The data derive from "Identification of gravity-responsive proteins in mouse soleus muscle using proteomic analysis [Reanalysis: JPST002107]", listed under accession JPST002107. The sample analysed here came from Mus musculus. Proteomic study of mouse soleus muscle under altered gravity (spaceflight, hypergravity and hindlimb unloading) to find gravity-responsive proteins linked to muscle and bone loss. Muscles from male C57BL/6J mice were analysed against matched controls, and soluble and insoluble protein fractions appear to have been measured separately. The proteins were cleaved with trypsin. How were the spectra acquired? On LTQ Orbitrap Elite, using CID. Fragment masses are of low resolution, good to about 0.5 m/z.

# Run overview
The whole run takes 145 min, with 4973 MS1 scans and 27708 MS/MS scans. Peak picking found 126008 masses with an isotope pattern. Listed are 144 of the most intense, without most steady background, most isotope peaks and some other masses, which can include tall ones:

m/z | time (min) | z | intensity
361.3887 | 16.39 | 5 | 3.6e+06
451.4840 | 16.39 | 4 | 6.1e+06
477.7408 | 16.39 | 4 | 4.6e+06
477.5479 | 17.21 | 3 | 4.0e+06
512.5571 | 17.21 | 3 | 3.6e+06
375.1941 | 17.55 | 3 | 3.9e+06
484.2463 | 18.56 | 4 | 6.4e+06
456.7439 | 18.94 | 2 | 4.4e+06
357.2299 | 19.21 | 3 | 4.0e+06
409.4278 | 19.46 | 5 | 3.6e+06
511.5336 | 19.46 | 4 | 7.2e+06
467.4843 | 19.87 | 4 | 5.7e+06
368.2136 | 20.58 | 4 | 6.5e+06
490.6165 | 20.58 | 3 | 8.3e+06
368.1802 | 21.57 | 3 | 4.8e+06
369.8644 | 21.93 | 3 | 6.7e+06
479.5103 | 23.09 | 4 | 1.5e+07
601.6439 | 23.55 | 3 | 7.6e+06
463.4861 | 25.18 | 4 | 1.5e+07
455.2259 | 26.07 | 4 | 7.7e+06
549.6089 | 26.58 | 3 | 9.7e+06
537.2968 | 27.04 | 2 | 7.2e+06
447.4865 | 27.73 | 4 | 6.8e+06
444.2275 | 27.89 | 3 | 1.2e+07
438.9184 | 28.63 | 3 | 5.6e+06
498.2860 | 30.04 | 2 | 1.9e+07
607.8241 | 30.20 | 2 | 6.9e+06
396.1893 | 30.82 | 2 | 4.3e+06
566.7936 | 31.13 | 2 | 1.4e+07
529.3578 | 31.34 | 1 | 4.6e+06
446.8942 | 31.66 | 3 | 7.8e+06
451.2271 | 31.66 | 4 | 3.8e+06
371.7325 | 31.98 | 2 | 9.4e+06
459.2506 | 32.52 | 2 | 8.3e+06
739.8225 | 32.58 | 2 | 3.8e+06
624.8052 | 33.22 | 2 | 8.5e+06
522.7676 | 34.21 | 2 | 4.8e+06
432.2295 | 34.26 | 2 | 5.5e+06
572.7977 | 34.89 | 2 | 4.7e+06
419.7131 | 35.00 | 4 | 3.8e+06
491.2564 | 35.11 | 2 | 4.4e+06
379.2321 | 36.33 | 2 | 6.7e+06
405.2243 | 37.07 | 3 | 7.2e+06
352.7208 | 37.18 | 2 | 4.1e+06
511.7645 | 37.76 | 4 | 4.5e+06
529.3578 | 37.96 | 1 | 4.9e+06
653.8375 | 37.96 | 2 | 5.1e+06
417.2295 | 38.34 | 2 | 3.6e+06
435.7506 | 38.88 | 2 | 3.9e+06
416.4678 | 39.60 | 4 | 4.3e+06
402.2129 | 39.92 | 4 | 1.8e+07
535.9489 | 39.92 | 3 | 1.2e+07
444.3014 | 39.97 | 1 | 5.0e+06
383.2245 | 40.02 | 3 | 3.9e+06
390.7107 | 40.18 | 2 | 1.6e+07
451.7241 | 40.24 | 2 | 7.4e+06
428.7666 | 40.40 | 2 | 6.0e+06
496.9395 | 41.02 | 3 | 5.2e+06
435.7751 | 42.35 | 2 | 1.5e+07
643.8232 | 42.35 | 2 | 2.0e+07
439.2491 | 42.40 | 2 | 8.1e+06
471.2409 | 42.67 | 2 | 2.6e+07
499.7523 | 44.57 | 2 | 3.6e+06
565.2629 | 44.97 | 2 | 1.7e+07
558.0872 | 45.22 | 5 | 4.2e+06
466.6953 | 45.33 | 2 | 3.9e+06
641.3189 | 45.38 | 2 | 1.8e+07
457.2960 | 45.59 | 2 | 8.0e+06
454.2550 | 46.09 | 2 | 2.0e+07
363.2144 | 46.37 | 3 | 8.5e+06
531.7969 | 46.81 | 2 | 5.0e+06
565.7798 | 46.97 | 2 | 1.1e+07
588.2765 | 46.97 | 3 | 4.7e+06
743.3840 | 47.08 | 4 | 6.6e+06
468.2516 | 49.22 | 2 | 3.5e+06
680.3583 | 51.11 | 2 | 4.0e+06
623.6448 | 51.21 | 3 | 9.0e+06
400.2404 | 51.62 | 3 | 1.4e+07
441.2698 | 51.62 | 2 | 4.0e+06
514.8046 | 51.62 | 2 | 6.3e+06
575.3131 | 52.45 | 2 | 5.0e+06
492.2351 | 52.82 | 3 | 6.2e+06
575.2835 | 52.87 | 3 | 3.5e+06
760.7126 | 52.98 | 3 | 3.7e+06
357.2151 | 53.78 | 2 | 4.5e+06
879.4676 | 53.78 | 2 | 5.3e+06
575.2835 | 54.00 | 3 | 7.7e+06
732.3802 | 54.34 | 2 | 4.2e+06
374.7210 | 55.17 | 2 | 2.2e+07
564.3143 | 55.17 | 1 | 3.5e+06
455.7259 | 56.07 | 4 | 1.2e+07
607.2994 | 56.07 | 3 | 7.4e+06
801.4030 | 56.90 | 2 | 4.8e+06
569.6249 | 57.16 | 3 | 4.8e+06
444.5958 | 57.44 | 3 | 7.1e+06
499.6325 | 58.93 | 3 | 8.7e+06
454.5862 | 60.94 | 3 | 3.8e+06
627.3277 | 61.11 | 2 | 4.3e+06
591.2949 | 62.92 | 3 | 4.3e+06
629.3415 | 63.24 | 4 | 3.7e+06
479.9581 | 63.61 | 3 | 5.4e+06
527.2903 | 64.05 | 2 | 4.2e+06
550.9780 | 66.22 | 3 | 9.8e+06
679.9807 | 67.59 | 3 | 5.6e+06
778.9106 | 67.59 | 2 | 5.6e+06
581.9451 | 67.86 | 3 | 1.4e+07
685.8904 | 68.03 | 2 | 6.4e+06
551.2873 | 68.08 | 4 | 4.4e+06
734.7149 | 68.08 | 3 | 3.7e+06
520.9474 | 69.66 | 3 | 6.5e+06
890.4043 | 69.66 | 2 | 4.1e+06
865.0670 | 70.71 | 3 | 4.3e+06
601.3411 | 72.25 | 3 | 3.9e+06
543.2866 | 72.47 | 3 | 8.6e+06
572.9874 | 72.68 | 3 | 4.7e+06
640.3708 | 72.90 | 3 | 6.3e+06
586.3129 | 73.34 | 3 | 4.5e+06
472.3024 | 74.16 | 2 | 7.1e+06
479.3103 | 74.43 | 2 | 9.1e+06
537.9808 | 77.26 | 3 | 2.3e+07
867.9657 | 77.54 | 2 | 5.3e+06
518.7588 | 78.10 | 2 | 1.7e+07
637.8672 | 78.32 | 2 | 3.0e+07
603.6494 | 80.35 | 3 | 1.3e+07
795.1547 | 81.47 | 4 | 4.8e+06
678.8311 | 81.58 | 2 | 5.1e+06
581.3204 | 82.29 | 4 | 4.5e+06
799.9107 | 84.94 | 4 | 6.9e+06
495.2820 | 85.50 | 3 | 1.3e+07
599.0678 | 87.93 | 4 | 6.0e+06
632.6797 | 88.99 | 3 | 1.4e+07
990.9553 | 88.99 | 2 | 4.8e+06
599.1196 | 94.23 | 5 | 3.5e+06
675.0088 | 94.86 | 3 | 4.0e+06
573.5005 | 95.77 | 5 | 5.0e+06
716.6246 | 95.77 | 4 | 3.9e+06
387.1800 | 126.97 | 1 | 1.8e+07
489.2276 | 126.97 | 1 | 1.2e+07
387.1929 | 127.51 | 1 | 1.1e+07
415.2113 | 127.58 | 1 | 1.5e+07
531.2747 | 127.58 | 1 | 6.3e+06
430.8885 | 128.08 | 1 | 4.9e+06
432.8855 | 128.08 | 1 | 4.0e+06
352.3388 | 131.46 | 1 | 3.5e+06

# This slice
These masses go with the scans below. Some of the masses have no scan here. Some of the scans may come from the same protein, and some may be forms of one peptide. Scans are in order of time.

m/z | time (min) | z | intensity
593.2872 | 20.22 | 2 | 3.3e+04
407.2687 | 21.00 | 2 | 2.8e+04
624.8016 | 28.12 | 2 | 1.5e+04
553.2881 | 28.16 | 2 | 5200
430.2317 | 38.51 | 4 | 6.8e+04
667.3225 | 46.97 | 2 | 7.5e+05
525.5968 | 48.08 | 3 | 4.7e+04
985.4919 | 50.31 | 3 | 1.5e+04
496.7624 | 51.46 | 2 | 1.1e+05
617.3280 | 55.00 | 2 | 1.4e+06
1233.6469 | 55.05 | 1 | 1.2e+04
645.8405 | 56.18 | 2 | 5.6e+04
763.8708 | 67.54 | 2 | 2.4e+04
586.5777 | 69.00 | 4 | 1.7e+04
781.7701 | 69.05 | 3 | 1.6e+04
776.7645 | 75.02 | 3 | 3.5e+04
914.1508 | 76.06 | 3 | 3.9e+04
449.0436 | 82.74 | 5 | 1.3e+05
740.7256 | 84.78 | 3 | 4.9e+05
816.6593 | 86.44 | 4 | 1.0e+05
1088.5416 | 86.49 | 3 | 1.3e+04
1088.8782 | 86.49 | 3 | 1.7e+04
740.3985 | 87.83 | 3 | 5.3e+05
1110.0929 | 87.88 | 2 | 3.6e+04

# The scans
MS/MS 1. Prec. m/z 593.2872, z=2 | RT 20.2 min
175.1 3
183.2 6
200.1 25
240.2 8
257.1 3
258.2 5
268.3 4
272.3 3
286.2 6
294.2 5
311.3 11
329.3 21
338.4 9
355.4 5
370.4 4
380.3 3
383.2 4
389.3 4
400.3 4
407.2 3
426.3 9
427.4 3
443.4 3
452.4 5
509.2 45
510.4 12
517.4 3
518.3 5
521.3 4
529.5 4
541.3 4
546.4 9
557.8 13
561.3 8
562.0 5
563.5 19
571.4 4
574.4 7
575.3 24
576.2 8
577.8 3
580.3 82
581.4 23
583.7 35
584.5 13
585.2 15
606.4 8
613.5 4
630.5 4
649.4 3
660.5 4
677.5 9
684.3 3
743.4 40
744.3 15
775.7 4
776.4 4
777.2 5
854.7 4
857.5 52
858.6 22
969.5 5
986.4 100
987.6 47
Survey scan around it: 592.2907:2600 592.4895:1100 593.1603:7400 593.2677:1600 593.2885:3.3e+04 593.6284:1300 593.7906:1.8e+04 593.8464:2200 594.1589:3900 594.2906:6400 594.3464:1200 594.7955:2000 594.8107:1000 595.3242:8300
Top hit: AKENYAGNYR
How sure: confident, 99%
From: Myosin-binding protein C, slow-type (Mybpc1, A0A571BEN1)
Assigned peaks: 175.1 y1, 183.2 b2-NH3, 200.1 b2, 311.3 b3-H2O, 329.3 b3, 338.4 y2, 426.3 b4-NH3, 427.4 b4-NH3+i, 443.4 b4, 452.4 y3, 509.2 y4, 510.4 y4+i, 557.8 y9²⁺, 563.5 y5-NH3, 580.3 y5, 581.4 y5+i, 584.5 precursor-H2O²⁺, 585.2 precursor-NH3²⁺, 606.4 b5, 649.4 a6, 660.5 b6-NH3, 677.5 b6, 743.4 y6, 744.3 y6+i, 857.5 y7, 858.6 y7+i, 969.5 y8-NH3, 986.4 y8, 987.6 y8+i

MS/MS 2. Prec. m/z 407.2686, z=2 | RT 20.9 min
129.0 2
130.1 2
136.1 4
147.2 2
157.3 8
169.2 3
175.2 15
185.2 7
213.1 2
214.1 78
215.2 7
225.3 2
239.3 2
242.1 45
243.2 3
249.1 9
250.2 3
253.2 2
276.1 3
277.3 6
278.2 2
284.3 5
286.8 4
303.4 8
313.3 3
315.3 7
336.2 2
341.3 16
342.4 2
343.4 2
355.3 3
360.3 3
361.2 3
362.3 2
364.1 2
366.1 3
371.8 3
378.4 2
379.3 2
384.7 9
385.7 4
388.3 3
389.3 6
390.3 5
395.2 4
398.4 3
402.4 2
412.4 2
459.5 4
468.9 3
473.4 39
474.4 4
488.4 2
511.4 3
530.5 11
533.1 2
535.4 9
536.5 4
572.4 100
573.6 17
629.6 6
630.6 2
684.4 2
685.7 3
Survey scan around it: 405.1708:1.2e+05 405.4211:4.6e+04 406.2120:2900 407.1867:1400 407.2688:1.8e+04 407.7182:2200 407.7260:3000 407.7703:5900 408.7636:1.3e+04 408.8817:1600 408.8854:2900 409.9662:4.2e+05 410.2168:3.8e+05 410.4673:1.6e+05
Top hit: (+57.02)-ALVAVKR
How sure: probable, 85%
From: Electron transfer flavoprotein subunit beta (Etfb, Q9DCW4)
Assigned peaks: 157.3 y1-H2O, 175.2 y1, 214.1 a2, 242.1 b2, 303.4 y2, 313.3 a3, 341.3 b3, 402.4 y3, 412.4 b4, 473.4 y4, 474.4 y4+i, 511.4 b5, 572.4 y5, 573.6 y5+i

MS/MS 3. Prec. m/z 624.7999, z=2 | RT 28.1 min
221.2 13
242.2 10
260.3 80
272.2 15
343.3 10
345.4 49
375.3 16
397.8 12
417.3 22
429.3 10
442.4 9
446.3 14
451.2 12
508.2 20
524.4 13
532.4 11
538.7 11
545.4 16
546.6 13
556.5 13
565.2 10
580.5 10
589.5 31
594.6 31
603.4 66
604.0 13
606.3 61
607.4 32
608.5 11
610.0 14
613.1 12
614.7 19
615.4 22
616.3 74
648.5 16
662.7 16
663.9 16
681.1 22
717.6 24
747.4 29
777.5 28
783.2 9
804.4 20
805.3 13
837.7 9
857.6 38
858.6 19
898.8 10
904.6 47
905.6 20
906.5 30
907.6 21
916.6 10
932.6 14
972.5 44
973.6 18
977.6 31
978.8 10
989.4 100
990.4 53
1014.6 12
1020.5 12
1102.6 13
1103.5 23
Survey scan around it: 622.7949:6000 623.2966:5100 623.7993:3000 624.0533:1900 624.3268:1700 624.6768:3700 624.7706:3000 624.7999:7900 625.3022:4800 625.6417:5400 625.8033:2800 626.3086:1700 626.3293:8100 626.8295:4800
Top hit: (+43.01)-EVAENC(+57.02)KDIK
How sure: likely, 70%
From: Isocitrate dehydrogenase [NAD] subunit alpha, mitochondrial (Idh3a, Q9D6R2), if the peptide is right
Assigned peaks: 242.2 y2-H2O, 260.3 y2, 272.2 b2, 343.3 b3, 375.3 y3, 616.3 precursor-H2O²⁺, 777.5 y6, 906.5 y7, 907.6 y7+i, 977.6 y8, 978.8 y8+i, 989.4 b8, 990.4 b8+i, 1102.6 b9

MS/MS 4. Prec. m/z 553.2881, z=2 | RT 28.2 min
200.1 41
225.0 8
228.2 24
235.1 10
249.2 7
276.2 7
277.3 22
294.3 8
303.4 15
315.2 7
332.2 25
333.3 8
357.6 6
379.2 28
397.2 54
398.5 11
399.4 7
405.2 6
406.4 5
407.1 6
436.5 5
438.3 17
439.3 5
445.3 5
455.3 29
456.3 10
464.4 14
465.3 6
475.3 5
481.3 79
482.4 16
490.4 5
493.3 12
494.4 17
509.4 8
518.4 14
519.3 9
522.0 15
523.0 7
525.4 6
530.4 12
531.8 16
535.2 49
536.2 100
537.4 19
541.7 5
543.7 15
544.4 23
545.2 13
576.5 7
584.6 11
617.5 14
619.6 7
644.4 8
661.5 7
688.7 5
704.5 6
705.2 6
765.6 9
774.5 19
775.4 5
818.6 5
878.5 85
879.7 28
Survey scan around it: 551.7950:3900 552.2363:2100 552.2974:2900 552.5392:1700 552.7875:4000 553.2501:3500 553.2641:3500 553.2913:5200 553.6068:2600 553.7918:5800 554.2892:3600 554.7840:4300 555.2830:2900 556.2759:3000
Top hit: (+57.02)-AVSSQMIGQK
How sure: possible, 50%
From: Succinate--CoA ligase [ADP-forming] subunit beta, mitochondrial (Sucla2, Q9Z2I9), if the peptide is right
Assigned peaks: 200.1 a2, 228.2 b2, 332.2 y3, 445.3 y4, 530.4 b5, 544.4 precursor-H2O²⁺, 576.5 y5, 644.4 b6-NH3, 661.5 b6, 704.5 y6, 774.5 b7, 775.4 b7+i, 878.5 y8, 879.7 y8+i

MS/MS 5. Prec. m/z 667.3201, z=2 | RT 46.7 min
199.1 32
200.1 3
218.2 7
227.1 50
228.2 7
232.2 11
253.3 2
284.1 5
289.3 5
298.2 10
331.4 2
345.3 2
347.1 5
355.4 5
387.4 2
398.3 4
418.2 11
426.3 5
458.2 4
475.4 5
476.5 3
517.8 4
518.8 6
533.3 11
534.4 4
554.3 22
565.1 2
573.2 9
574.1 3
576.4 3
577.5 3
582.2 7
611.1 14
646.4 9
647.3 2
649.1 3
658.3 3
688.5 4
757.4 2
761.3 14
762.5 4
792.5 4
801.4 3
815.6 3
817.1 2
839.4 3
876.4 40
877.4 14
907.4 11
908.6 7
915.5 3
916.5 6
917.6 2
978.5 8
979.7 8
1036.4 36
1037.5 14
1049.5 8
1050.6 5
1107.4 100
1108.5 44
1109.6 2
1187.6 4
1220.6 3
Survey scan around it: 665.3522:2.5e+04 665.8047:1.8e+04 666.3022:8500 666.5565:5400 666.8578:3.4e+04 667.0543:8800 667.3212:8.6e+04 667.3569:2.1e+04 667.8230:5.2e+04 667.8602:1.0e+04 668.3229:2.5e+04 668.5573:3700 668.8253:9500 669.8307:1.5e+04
Top hit: ILAC(+57.02)DDLDEAAK
How sure: confident, 99%
From: Succinate--CoA ligase [ADP-forming] subunit beta, mitochondrial (Sucla2, Q9Z2I9)
Assigned peaks: 199.1 a2, 218.2 y2, 227.1 b2, 289.3 y3, 298.2 b3, 418.2 y4, 458.2 b4, 518.8 y9²⁺, 533.3 y5, 534.4 y5+i, 554.3 y10²⁺, 573.2 b5, 574.1 b5+i, 611.1 y11²⁺, 646.4 y6, 647.3 y6+i, 658.3 precursor-H2O²⁺, 761.3 y7, 801.4 b7, 876.4 y8, 877.4 y8+i, 916.5 b8, 917.6 b8+i, 1036.4 y9, 1037.5 y9+i, 1107.4 y10, 1108.5 y10+i, 1187.6 b11, 1220.6 y11

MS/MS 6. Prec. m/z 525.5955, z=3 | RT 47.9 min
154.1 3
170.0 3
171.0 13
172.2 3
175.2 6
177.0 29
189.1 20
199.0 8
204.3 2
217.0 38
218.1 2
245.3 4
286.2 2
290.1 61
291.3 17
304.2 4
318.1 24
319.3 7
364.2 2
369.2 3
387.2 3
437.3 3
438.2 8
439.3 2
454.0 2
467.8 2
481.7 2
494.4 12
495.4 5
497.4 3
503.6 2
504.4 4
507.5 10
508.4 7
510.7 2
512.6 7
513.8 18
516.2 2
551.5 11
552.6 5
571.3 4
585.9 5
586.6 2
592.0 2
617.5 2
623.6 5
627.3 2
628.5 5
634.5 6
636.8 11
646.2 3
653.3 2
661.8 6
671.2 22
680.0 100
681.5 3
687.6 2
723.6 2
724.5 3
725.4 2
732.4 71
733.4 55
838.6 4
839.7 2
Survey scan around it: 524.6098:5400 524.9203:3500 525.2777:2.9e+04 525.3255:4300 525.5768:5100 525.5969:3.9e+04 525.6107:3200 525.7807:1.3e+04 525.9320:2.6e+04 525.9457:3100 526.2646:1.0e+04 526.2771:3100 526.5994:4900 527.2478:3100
Top hit: SESTFK(+57.02)NTEISFK
How sure: probable, 90%
From: Fatty acid-binding protein, adipocyte (Fabp4, P04117)
Assigned peaks: 189.1 a2, 217.0 b2, 304.2 b3, 369.2 b6²⁺, 387.2 b4-H2O, 494.4 y4, 495.4 y4+i, 585.9 y9²⁺, 636.8 y10²⁺, 671.2 y11-H2O²⁺ or y11-NH3²⁺, 680.0 y11²⁺, 724.5 y6, 725.4 y6+i

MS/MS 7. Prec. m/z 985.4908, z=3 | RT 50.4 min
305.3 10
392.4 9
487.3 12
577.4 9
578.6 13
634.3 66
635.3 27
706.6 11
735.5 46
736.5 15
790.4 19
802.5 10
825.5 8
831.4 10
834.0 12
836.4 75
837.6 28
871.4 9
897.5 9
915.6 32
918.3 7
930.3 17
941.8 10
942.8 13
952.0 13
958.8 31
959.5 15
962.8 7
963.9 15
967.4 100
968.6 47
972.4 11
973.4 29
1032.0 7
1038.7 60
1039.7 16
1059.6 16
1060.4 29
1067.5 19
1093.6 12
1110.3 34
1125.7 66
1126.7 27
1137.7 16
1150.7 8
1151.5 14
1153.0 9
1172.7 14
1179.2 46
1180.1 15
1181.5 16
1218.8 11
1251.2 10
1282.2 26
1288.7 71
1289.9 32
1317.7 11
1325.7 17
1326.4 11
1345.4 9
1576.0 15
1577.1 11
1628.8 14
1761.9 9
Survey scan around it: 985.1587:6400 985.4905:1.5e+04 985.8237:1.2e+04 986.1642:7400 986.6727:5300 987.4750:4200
Top hit: no confident match

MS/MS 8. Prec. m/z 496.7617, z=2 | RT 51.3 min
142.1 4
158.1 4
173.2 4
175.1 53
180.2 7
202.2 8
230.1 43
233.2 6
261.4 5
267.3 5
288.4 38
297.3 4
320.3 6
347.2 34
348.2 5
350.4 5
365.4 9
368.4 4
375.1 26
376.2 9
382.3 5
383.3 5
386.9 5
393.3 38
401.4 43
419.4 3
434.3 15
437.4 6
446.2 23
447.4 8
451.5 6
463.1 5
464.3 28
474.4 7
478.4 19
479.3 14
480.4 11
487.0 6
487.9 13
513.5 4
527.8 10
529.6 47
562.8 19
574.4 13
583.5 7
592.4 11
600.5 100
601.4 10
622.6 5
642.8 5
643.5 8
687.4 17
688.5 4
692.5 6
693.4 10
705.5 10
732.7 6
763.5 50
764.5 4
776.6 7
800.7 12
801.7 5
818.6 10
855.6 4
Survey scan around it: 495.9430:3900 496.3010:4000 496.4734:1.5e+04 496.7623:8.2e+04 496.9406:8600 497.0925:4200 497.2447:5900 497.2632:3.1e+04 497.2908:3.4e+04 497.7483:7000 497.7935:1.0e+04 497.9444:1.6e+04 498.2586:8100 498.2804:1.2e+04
Top hit: D(+57.02)GYAQILR
How sure: possible, 45%
Could also be: (+57.02)-DGYAQILR, possible, 40%
From: Aconitate hydratase, mitochondrial (Aco2, Q99KI0)
Assigned peaks, taking the likeliest candidate: 175.1 y1, 202.2 a2, 230.1 b2, 288.4 y2, 365.4 a3, 375.1 b3-H2O, 376.2 b3-H2O+i, 393.3 b3, 401.4 y3, 446.2 b4-H2O, 447.4 b4-H2O+i, 464.3 b4, 487.9 precursor-H2O²⁺, 529.6 y4, 574.4 b5-H2O, 583.5 y5-NH3, 592.4 b5, 600.5 y5, 601.4 y5+i, 687.4 b6-H2O, 705.5 b6, 763.5 y6, 764.5 y6+i, 800.7 b7-H2O, 801.7 b7-H2O+i, 818.6 b7

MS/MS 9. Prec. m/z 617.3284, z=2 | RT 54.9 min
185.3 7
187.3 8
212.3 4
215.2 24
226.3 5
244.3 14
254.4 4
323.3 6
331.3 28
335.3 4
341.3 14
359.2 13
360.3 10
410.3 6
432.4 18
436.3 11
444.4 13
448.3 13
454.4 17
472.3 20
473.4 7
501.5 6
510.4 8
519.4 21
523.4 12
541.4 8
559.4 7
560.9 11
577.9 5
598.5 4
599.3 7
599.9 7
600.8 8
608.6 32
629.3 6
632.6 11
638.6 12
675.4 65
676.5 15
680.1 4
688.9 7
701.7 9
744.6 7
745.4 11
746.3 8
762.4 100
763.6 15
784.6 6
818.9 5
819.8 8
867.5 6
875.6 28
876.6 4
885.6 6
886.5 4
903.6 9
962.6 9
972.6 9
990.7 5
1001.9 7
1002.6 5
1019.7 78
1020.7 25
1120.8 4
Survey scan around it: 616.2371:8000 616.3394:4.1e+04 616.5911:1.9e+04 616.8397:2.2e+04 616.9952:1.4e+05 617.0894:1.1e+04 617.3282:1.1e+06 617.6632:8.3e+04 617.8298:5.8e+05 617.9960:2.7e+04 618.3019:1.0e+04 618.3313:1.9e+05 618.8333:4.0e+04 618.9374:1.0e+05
Top hit: LTGSLSGWTSPK
How sure: confident, 99%
From: Aconitate hydratase, mitochondrial (Aco2, Q99KI0)
Assigned peaks: 187.3 a2, 215.2 b2, 226.3 y2-H2O, 244.3 y2 or a3, 331.3 y3, 341.3 b4-H2O, 359.2 b4, 432.4 y4, 444.4 a5, 454.4 b5-H2O, 472.3 b5, 473.4 b5+i, 510.4 y10²⁺, 541.4 b6-H2O, 559.4 b6, 560.9 y11²⁺, 598.5 b7-H2O, 608.6 precursor-H2O²⁺, 675.4 y6, 676.5 y6+i, 745.4 y7-NH3, 762.4 y7, 763.6 y7+i, 784.6 b8-H2O, 875.6 y8, 876.6 y8+i, 885.6 b9-H2O, 886.5 b9-H2O+i, 903.6 b9, 962.6 y9, 972.6 b10-H2O, 990.7 b10, 1002.6 y10-NH3, 1019.7 y10, 1020.7 y10+i, 1120.8 y11

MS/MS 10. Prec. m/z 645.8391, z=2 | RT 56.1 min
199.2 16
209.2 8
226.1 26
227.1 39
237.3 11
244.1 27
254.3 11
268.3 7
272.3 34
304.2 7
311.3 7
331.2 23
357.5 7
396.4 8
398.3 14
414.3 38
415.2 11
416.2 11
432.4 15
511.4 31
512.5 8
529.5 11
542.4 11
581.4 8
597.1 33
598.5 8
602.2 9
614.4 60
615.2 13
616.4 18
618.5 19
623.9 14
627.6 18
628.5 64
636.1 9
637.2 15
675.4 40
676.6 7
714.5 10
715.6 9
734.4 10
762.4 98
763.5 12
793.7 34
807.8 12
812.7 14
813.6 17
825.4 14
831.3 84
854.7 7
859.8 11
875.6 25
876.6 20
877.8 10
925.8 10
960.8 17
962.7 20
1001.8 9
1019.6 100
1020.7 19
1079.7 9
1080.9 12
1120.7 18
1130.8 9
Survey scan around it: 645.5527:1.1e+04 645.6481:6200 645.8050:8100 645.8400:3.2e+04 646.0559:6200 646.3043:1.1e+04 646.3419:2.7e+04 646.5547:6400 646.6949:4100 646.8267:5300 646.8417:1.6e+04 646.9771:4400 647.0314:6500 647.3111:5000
Against scan 9, this peptide measures about 57.02 Da heavier. Recurring here: that scan's y3, y4, y6, y7, y8, y9, y10 and y11. Shifted by that mass: scan 9's b2 to 272.3, b5 to 529.5, b6 to 616.4, b9 to 960.8.
Top hit: (+57.02)-LTGSLSGWTSPK
How sure: likely, 80%
From: Aconitate hydratase, mitochondrial (Aco2, Q99KI0), if the peptide is right
Assigned peaks: 244.1 y2 or a2, 254.3 b2-H2O, 272.3 b2, 311.3 b3-H2O, 331.2 y3, 398.3 b4-H2O, 432.4 y4, 511.4 b5-H2O, 512.5 b5-H2O+i, 529.5 b5, 598.5 b6-H2O, 616.4 b6, 618.5 y5, 637.2 precursor-H2O²⁺, 675.4 y6, 762.4 y7, 763.5 y7+i, 875.6 y8, 960.8 b9, 962.7 y9, 1019.6 y10, 1020.7 y10+i, 1120.7 y11

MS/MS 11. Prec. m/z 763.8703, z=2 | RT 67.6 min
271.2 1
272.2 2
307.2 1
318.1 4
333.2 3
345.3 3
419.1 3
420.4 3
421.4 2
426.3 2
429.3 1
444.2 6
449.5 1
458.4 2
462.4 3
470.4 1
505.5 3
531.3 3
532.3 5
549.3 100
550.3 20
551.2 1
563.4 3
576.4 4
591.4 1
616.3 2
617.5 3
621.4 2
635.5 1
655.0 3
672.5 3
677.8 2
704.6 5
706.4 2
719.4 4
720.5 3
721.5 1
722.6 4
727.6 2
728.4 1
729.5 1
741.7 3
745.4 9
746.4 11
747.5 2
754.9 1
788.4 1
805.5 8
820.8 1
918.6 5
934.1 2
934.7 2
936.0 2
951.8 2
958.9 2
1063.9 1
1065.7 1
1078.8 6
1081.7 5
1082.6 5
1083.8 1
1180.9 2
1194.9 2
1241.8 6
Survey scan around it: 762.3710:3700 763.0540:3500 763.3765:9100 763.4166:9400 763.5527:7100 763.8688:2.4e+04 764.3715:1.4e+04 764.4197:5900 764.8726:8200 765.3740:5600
Top hit: TAIYC(+57.02)LTQNEWK
How sure: confident, 99%
From: DCN1-like protein 2 (Dcun1d2, Q8BZJ7)
Assigned peaks: 333.2 y2, 462.4 y3, 576.4 y4, 722.6 b6, 805.5 y6, 918.6 y7, 1078.8 y8, 1241.8 y9

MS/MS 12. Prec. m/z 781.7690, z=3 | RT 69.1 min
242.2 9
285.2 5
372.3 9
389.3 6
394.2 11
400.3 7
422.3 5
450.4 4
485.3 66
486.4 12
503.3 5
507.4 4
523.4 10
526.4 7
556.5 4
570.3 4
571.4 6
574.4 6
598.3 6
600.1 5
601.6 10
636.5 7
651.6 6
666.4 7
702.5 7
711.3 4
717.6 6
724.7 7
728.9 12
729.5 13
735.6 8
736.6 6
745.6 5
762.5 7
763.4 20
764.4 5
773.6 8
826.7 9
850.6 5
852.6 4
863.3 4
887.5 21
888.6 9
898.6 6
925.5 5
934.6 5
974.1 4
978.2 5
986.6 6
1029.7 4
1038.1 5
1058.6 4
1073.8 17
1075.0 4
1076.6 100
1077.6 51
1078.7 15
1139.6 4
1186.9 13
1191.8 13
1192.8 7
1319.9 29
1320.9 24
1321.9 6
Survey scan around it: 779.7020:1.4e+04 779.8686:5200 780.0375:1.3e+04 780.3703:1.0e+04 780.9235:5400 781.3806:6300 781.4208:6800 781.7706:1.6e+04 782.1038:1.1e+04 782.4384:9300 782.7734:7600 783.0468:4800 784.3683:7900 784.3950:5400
Top hit: KVAGM(+15.99)AKPNMIISVNGDLVTIR
How sure: confident, 98%
From: Fatty acid-binding protein, adipocyte (Fabp4, P04117)
Assigned peaks: 372.3 y3-NH3, 389.3 y3, 485.3 b5-H2O, 486.4 b5-H2O+i, 503.3 b5, 556.5 b6-H2O, 574.4 b6, 601.6 y5, 702.5 b7, 728.9 b14²⁺, 773.6 y7, 887.5 y8, 888.6 y8+i, 978.2 b19²⁺, 986.6 y9, 1058.6 y20²⁺, 1073.8 y10, 1075.0 y10+i, 1186.9 y11

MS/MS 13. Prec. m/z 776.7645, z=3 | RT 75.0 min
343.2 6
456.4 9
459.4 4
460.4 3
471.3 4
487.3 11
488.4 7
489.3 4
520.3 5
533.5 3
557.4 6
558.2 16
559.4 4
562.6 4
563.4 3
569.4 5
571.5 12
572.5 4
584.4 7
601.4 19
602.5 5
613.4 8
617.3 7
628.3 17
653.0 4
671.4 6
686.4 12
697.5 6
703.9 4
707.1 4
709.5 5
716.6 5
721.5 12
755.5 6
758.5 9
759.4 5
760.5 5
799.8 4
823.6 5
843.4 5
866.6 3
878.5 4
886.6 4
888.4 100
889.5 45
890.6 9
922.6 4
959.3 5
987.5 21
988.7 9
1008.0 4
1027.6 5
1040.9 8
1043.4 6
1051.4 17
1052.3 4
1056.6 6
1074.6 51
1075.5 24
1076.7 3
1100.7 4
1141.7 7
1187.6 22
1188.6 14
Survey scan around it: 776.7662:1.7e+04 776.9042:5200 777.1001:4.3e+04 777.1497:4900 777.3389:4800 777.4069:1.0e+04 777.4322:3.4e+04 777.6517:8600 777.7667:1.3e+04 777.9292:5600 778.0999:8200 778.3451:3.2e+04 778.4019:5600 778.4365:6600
Top hit: KVAGMAKPNMIISVN(+0.98)GDLVTIR
How sure: probable, 90%
From: Fatty acid-binding protein, adipocyte (Fabp4, P04117)
Assigned peaks: 487.3 b5, 558.2 b6, 559.4 b6+i, 571.5 b11²⁺, 584.4 y5-NH3, 601.4 y5, 602.5 y5+i, 628.3 b12²⁺, 686.4 b7, 888.4 y8, 889.5 y8+i, 987.5 y9, 988.7 y9+i, 1051.4 y20²⁺, 1056.6 y10-H2O, 1074.6 y10, 1075.5 y10+i, 1100.7 y21²⁺, 1141.7 b11, 1187.6 y11, 1188.6 y11+i

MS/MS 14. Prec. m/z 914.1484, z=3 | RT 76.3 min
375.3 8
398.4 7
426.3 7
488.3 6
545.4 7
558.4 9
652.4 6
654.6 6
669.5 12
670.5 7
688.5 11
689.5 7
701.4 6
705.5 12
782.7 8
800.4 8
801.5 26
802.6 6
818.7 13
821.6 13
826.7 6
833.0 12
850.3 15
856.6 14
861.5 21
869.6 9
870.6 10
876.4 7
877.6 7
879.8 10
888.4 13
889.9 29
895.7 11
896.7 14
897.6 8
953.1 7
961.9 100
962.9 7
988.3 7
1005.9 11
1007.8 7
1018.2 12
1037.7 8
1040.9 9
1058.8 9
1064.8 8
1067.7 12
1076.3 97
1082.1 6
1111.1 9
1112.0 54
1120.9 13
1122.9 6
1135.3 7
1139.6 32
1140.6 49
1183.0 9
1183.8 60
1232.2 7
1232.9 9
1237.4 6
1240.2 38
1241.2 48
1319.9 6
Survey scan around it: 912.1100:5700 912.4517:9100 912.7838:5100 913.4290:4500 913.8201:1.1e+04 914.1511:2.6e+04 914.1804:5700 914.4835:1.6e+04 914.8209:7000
Top hit: IFNSGADLSGITEENAPLKLSQAVHK isolated at M+1
How sure: likely, 75%
Could also be: IFNSGADLSGITEEN(+0.98)APLKLSQAVHK, unlikely, 10%
From: Alpha-1-antitrypsin 1-5 (Serpina1e, Q00898)
Assigned peaks, taking the likeliest candidate: 375.3 b3, 669.5 y6, 688.5 b7-NH3, 705.5 b7, 801.5 b8-NH3 or b16-H2O²⁺, 818.7 b8, 833.0 y15²⁺, 850.3 b17-H2O²⁺, 876.4 y25³⁺, 889.9 y16²⁺, 961.9 y18²⁺, 1018.2 y19²⁺, 1058.8 b11-NH3, 1111.1 y21²⁺, 1120.9 y10, 1139.6 y22²⁺, 1240.2 y24²⁺

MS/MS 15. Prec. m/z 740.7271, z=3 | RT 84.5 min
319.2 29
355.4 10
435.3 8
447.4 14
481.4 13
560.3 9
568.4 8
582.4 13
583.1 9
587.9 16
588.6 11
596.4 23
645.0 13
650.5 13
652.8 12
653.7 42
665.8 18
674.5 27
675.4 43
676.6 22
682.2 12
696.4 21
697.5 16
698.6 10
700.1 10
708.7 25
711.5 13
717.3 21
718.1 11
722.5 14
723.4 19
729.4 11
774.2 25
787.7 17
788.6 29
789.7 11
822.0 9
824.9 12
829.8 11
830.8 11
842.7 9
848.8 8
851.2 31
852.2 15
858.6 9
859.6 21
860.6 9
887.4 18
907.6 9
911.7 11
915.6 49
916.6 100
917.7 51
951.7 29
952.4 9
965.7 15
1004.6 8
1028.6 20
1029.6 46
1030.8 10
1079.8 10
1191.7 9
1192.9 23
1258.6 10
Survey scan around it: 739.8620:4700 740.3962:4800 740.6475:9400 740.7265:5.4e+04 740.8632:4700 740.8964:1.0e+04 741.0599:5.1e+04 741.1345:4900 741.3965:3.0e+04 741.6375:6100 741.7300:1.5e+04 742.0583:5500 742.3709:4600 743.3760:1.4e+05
Top hit: GHLDNISNNLLIGAIN(+0.98)IENGK
How sure: possible, 40%
Could also be: GHLDNISN(+0.98)NLLIGAINIENGK, unlikely, 20%; GHLDNISNN(+0.98)LLIGAINIENGK, unlikely, 15%
From: Aconitate hydratase, mitochondrial (Aco2, Q99KI0), if the peptide is right
Assigned peaks, taking the likeliest candidate: 447.4 y4, 560.3 y5, 596.4 b11²⁺, 650.5 b6, 652.8 b12²⁺, 675.4 y6, 676.6 y6+i, 717.3 b14²⁺, 788.6 y7, 789.7 y7+i, 842.7 y16²⁺, 851.2 b8, 852.2 b8+i, 859.6 y8, 860.6 y8+i, 887.4 b17²⁺, 916.6 y9, 917.7 y9+i, 952.4 b18²⁺, 1029.6 y10, 1030.8 y10+i, 1191.7 b11

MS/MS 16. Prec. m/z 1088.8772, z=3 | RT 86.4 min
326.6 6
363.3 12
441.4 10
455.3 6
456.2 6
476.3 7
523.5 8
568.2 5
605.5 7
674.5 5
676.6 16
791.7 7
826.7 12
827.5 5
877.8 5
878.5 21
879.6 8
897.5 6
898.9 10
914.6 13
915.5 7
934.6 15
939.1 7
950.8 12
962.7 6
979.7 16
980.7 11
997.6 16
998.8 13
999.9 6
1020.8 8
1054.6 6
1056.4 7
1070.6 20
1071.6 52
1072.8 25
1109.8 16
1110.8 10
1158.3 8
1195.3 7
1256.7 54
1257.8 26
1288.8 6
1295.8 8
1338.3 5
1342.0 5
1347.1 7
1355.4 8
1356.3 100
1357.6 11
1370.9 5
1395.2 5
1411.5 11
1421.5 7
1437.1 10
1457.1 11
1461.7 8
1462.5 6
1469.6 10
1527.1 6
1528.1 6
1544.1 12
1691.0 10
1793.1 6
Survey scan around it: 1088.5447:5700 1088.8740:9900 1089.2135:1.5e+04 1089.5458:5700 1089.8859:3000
Top hit: VLIVEPEGIKQEHTFSSLFC(+57.02)ASDAEISEK isolated at M+1
How sure: likely, 70%
Could also be: VLIVEPEGIKQ(+0.98)EHTFSSLFC(+57.02)ASDAEISEK, unlikely, 15%
From: Murinoglobulin-1 (Mug1, P28665)
Assigned peaks, taking the likeliest candidate: 326.6 b3, 363.3 y3, 605.5 y5, 676.6 y6, 791.7 y7, 878.5 y8, 879.6 y8+i, 950.8 b9, 1020.8 y18-H2O²⁺, 1109.8 y10, 1110.8 y10+i, 1256.7 y11, 1257.8 y11+i, 1347.1 y24-H2O²⁺, 1411.5 y25-H2O²⁺, 1457.1 y13, 1544.1 y14, 1691.0 y15

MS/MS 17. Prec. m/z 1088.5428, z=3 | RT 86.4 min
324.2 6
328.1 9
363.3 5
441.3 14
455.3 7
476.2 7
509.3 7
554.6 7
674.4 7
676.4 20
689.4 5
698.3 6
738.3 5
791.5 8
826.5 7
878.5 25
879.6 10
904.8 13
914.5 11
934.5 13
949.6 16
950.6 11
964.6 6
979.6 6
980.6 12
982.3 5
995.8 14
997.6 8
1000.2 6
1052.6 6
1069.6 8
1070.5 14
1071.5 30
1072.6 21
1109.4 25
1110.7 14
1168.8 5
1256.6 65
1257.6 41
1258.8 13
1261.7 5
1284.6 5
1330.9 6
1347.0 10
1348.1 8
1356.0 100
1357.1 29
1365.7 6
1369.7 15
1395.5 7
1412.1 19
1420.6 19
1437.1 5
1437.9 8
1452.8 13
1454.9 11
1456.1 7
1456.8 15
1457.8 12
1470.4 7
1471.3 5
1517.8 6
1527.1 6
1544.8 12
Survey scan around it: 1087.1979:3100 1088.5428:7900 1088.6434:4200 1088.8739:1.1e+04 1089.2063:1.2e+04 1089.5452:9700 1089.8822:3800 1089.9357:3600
Top hit: VLIVEPEGIKQEHTFSSLFC(+57.02)ASDAEISEK
How sure: confident, 99%
From: Murinoglobulin-1 (Mug1, P28665)
Assigned peaks: 363.3 y3, 476.2 y4, 676.4 y6, 791.5 y7, 878.5 y8, 879.6 y8+i, 904.8 b16²⁺, 949.6 y9, 995.8 b18-H2O²⁺, 1109.4 y10, 1256.6 y11, 1257.6 y11+i, 1356.0 y24²⁺, 1369.7 y12, 1420.6 y25²⁺, 1456.8 y13, 1457.8 y13+i

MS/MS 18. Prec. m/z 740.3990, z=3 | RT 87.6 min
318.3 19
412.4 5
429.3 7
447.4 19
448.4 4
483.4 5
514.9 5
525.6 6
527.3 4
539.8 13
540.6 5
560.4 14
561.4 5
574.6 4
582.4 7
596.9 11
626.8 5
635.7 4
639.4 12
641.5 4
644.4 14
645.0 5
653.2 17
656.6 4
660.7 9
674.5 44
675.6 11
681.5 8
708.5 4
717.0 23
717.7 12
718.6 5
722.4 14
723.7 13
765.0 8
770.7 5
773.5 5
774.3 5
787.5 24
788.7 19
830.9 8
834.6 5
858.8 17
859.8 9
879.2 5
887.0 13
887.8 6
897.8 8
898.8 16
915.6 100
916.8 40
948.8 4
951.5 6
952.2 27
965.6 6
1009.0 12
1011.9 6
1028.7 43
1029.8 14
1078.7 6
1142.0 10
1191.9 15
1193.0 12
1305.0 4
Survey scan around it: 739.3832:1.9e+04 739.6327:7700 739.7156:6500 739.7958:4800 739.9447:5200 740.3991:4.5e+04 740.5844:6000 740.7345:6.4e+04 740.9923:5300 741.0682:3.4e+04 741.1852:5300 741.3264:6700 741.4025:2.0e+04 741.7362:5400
Top hit: GHLDNISNNLLIGAINIENGK
How sure: confident, 99%
From: Aconitate hydratase, mitochondrial (Aco2, Q99KI0)
Assigned peaks: 318.3 y3, 429.3 y4-H2O, 447.4 y4, 448.4 y4+i, 483.4 b9²⁺, 514.9 y10²⁺, 539.8 b10²⁺, 560.4 y5, 561.4 y5+i, 653.2 b12²⁺, 674.5 y6, 675.6 y6+i, 681.5 b13²⁺, 717.0 b14²⁺, 773.5 b15²⁺, 787.5 y7, 858.8 y8, 859.8 y8+i, 887.0 b17²⁺, 915.6 y9, 916.8 y9+i, 965.6 b9, 1009.0 b19²⁺, 1028.7 y10, 1029.8 y10+i, 1078.7 b10, 1191.9 b11, 1193.0 b11+i

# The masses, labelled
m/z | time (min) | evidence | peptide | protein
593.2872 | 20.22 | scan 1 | AKENYAGNYR | Mybpc1
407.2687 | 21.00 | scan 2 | (+57.02)-ALVAVKR | Etfb
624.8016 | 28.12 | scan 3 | (+43.01)-EVAENC(+57.02)KDIK (uncertain) | Idh3a, if the peptide is right
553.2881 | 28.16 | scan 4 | (+57.02)-AVSSQMIGQK (uncertain) | Sucla2, if the peptide is right
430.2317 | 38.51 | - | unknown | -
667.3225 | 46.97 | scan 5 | ILAC(+57.02)DDLDEAAK | Sucla2
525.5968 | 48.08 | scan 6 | SESTFK(+57.02)NTEISFK | Fabp4
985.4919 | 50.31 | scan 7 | unknown | -
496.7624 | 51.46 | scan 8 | D(+57.02)GYAQILR (site uncertain) | Aco2
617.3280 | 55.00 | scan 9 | LTGSLSGWTSPK | Aco2
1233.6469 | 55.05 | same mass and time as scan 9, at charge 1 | LTGSLSGWTSPK | Aco2
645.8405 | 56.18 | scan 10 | (+57.02)-LTGSLSGWTSPK (uncertain) | Aco2, if the peptide is right
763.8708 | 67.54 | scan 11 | TAIYC(+57.02)LTQNEWK | Dcun1d2
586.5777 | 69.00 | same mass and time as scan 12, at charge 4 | KVAGM(+15.99)AKPNMIISVNGDLVTIR | Fabp4
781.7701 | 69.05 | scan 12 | KVAGM(+15.99)AKPNMIISVNGDLVTIR | Fabp4
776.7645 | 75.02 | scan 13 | KVAGMAKPNMIISVN(+0.98)GDLVTIR | Fabp4
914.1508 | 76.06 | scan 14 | IFNSGADLSGITEENAPLKLSQAVHK isolated at M+1 (uncertain) | Serpina1e
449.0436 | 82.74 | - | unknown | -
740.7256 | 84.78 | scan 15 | GHLDNISNNLLIGAIN(+0.98)IENGK (only a guess) | Aco2, if the peptide is right
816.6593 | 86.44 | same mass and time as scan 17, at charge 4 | VLIVEPEGIKQEHTFSSLFC(+57.02)ASDAEISEK | Mug1
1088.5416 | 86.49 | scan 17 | VLIVEPEGIKQEHTFSSLFC(+57.02)ASDAEISEK | Mug1
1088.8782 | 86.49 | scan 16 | VLIVEPEGIKQEHTFSSLFC(+57.02)ASDAEISEK isolated at M+1 (uncertain) | Mug1
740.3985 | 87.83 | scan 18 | GHLDNISNNLLIGAINIENGK | Aco2
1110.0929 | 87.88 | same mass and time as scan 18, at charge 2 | GHLDNISNNLLIGAINIENGK | Aco2

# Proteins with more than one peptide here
- Scans 6, 12 and 13: 2 peptides of Fatty acid-binding protein, adipocyte (Fabp4, P04117). These scans cover residues 32-66 of its 132 residues.
- Scans 8, 9 and 18: 3 peptides of Aconitate hydratase, mitochondrial (Aco2, Q99KI0). These scans cover residues 234-245, 430-437 and 608-628 of its 780 residues. Scans 10 and 15 may belong here too.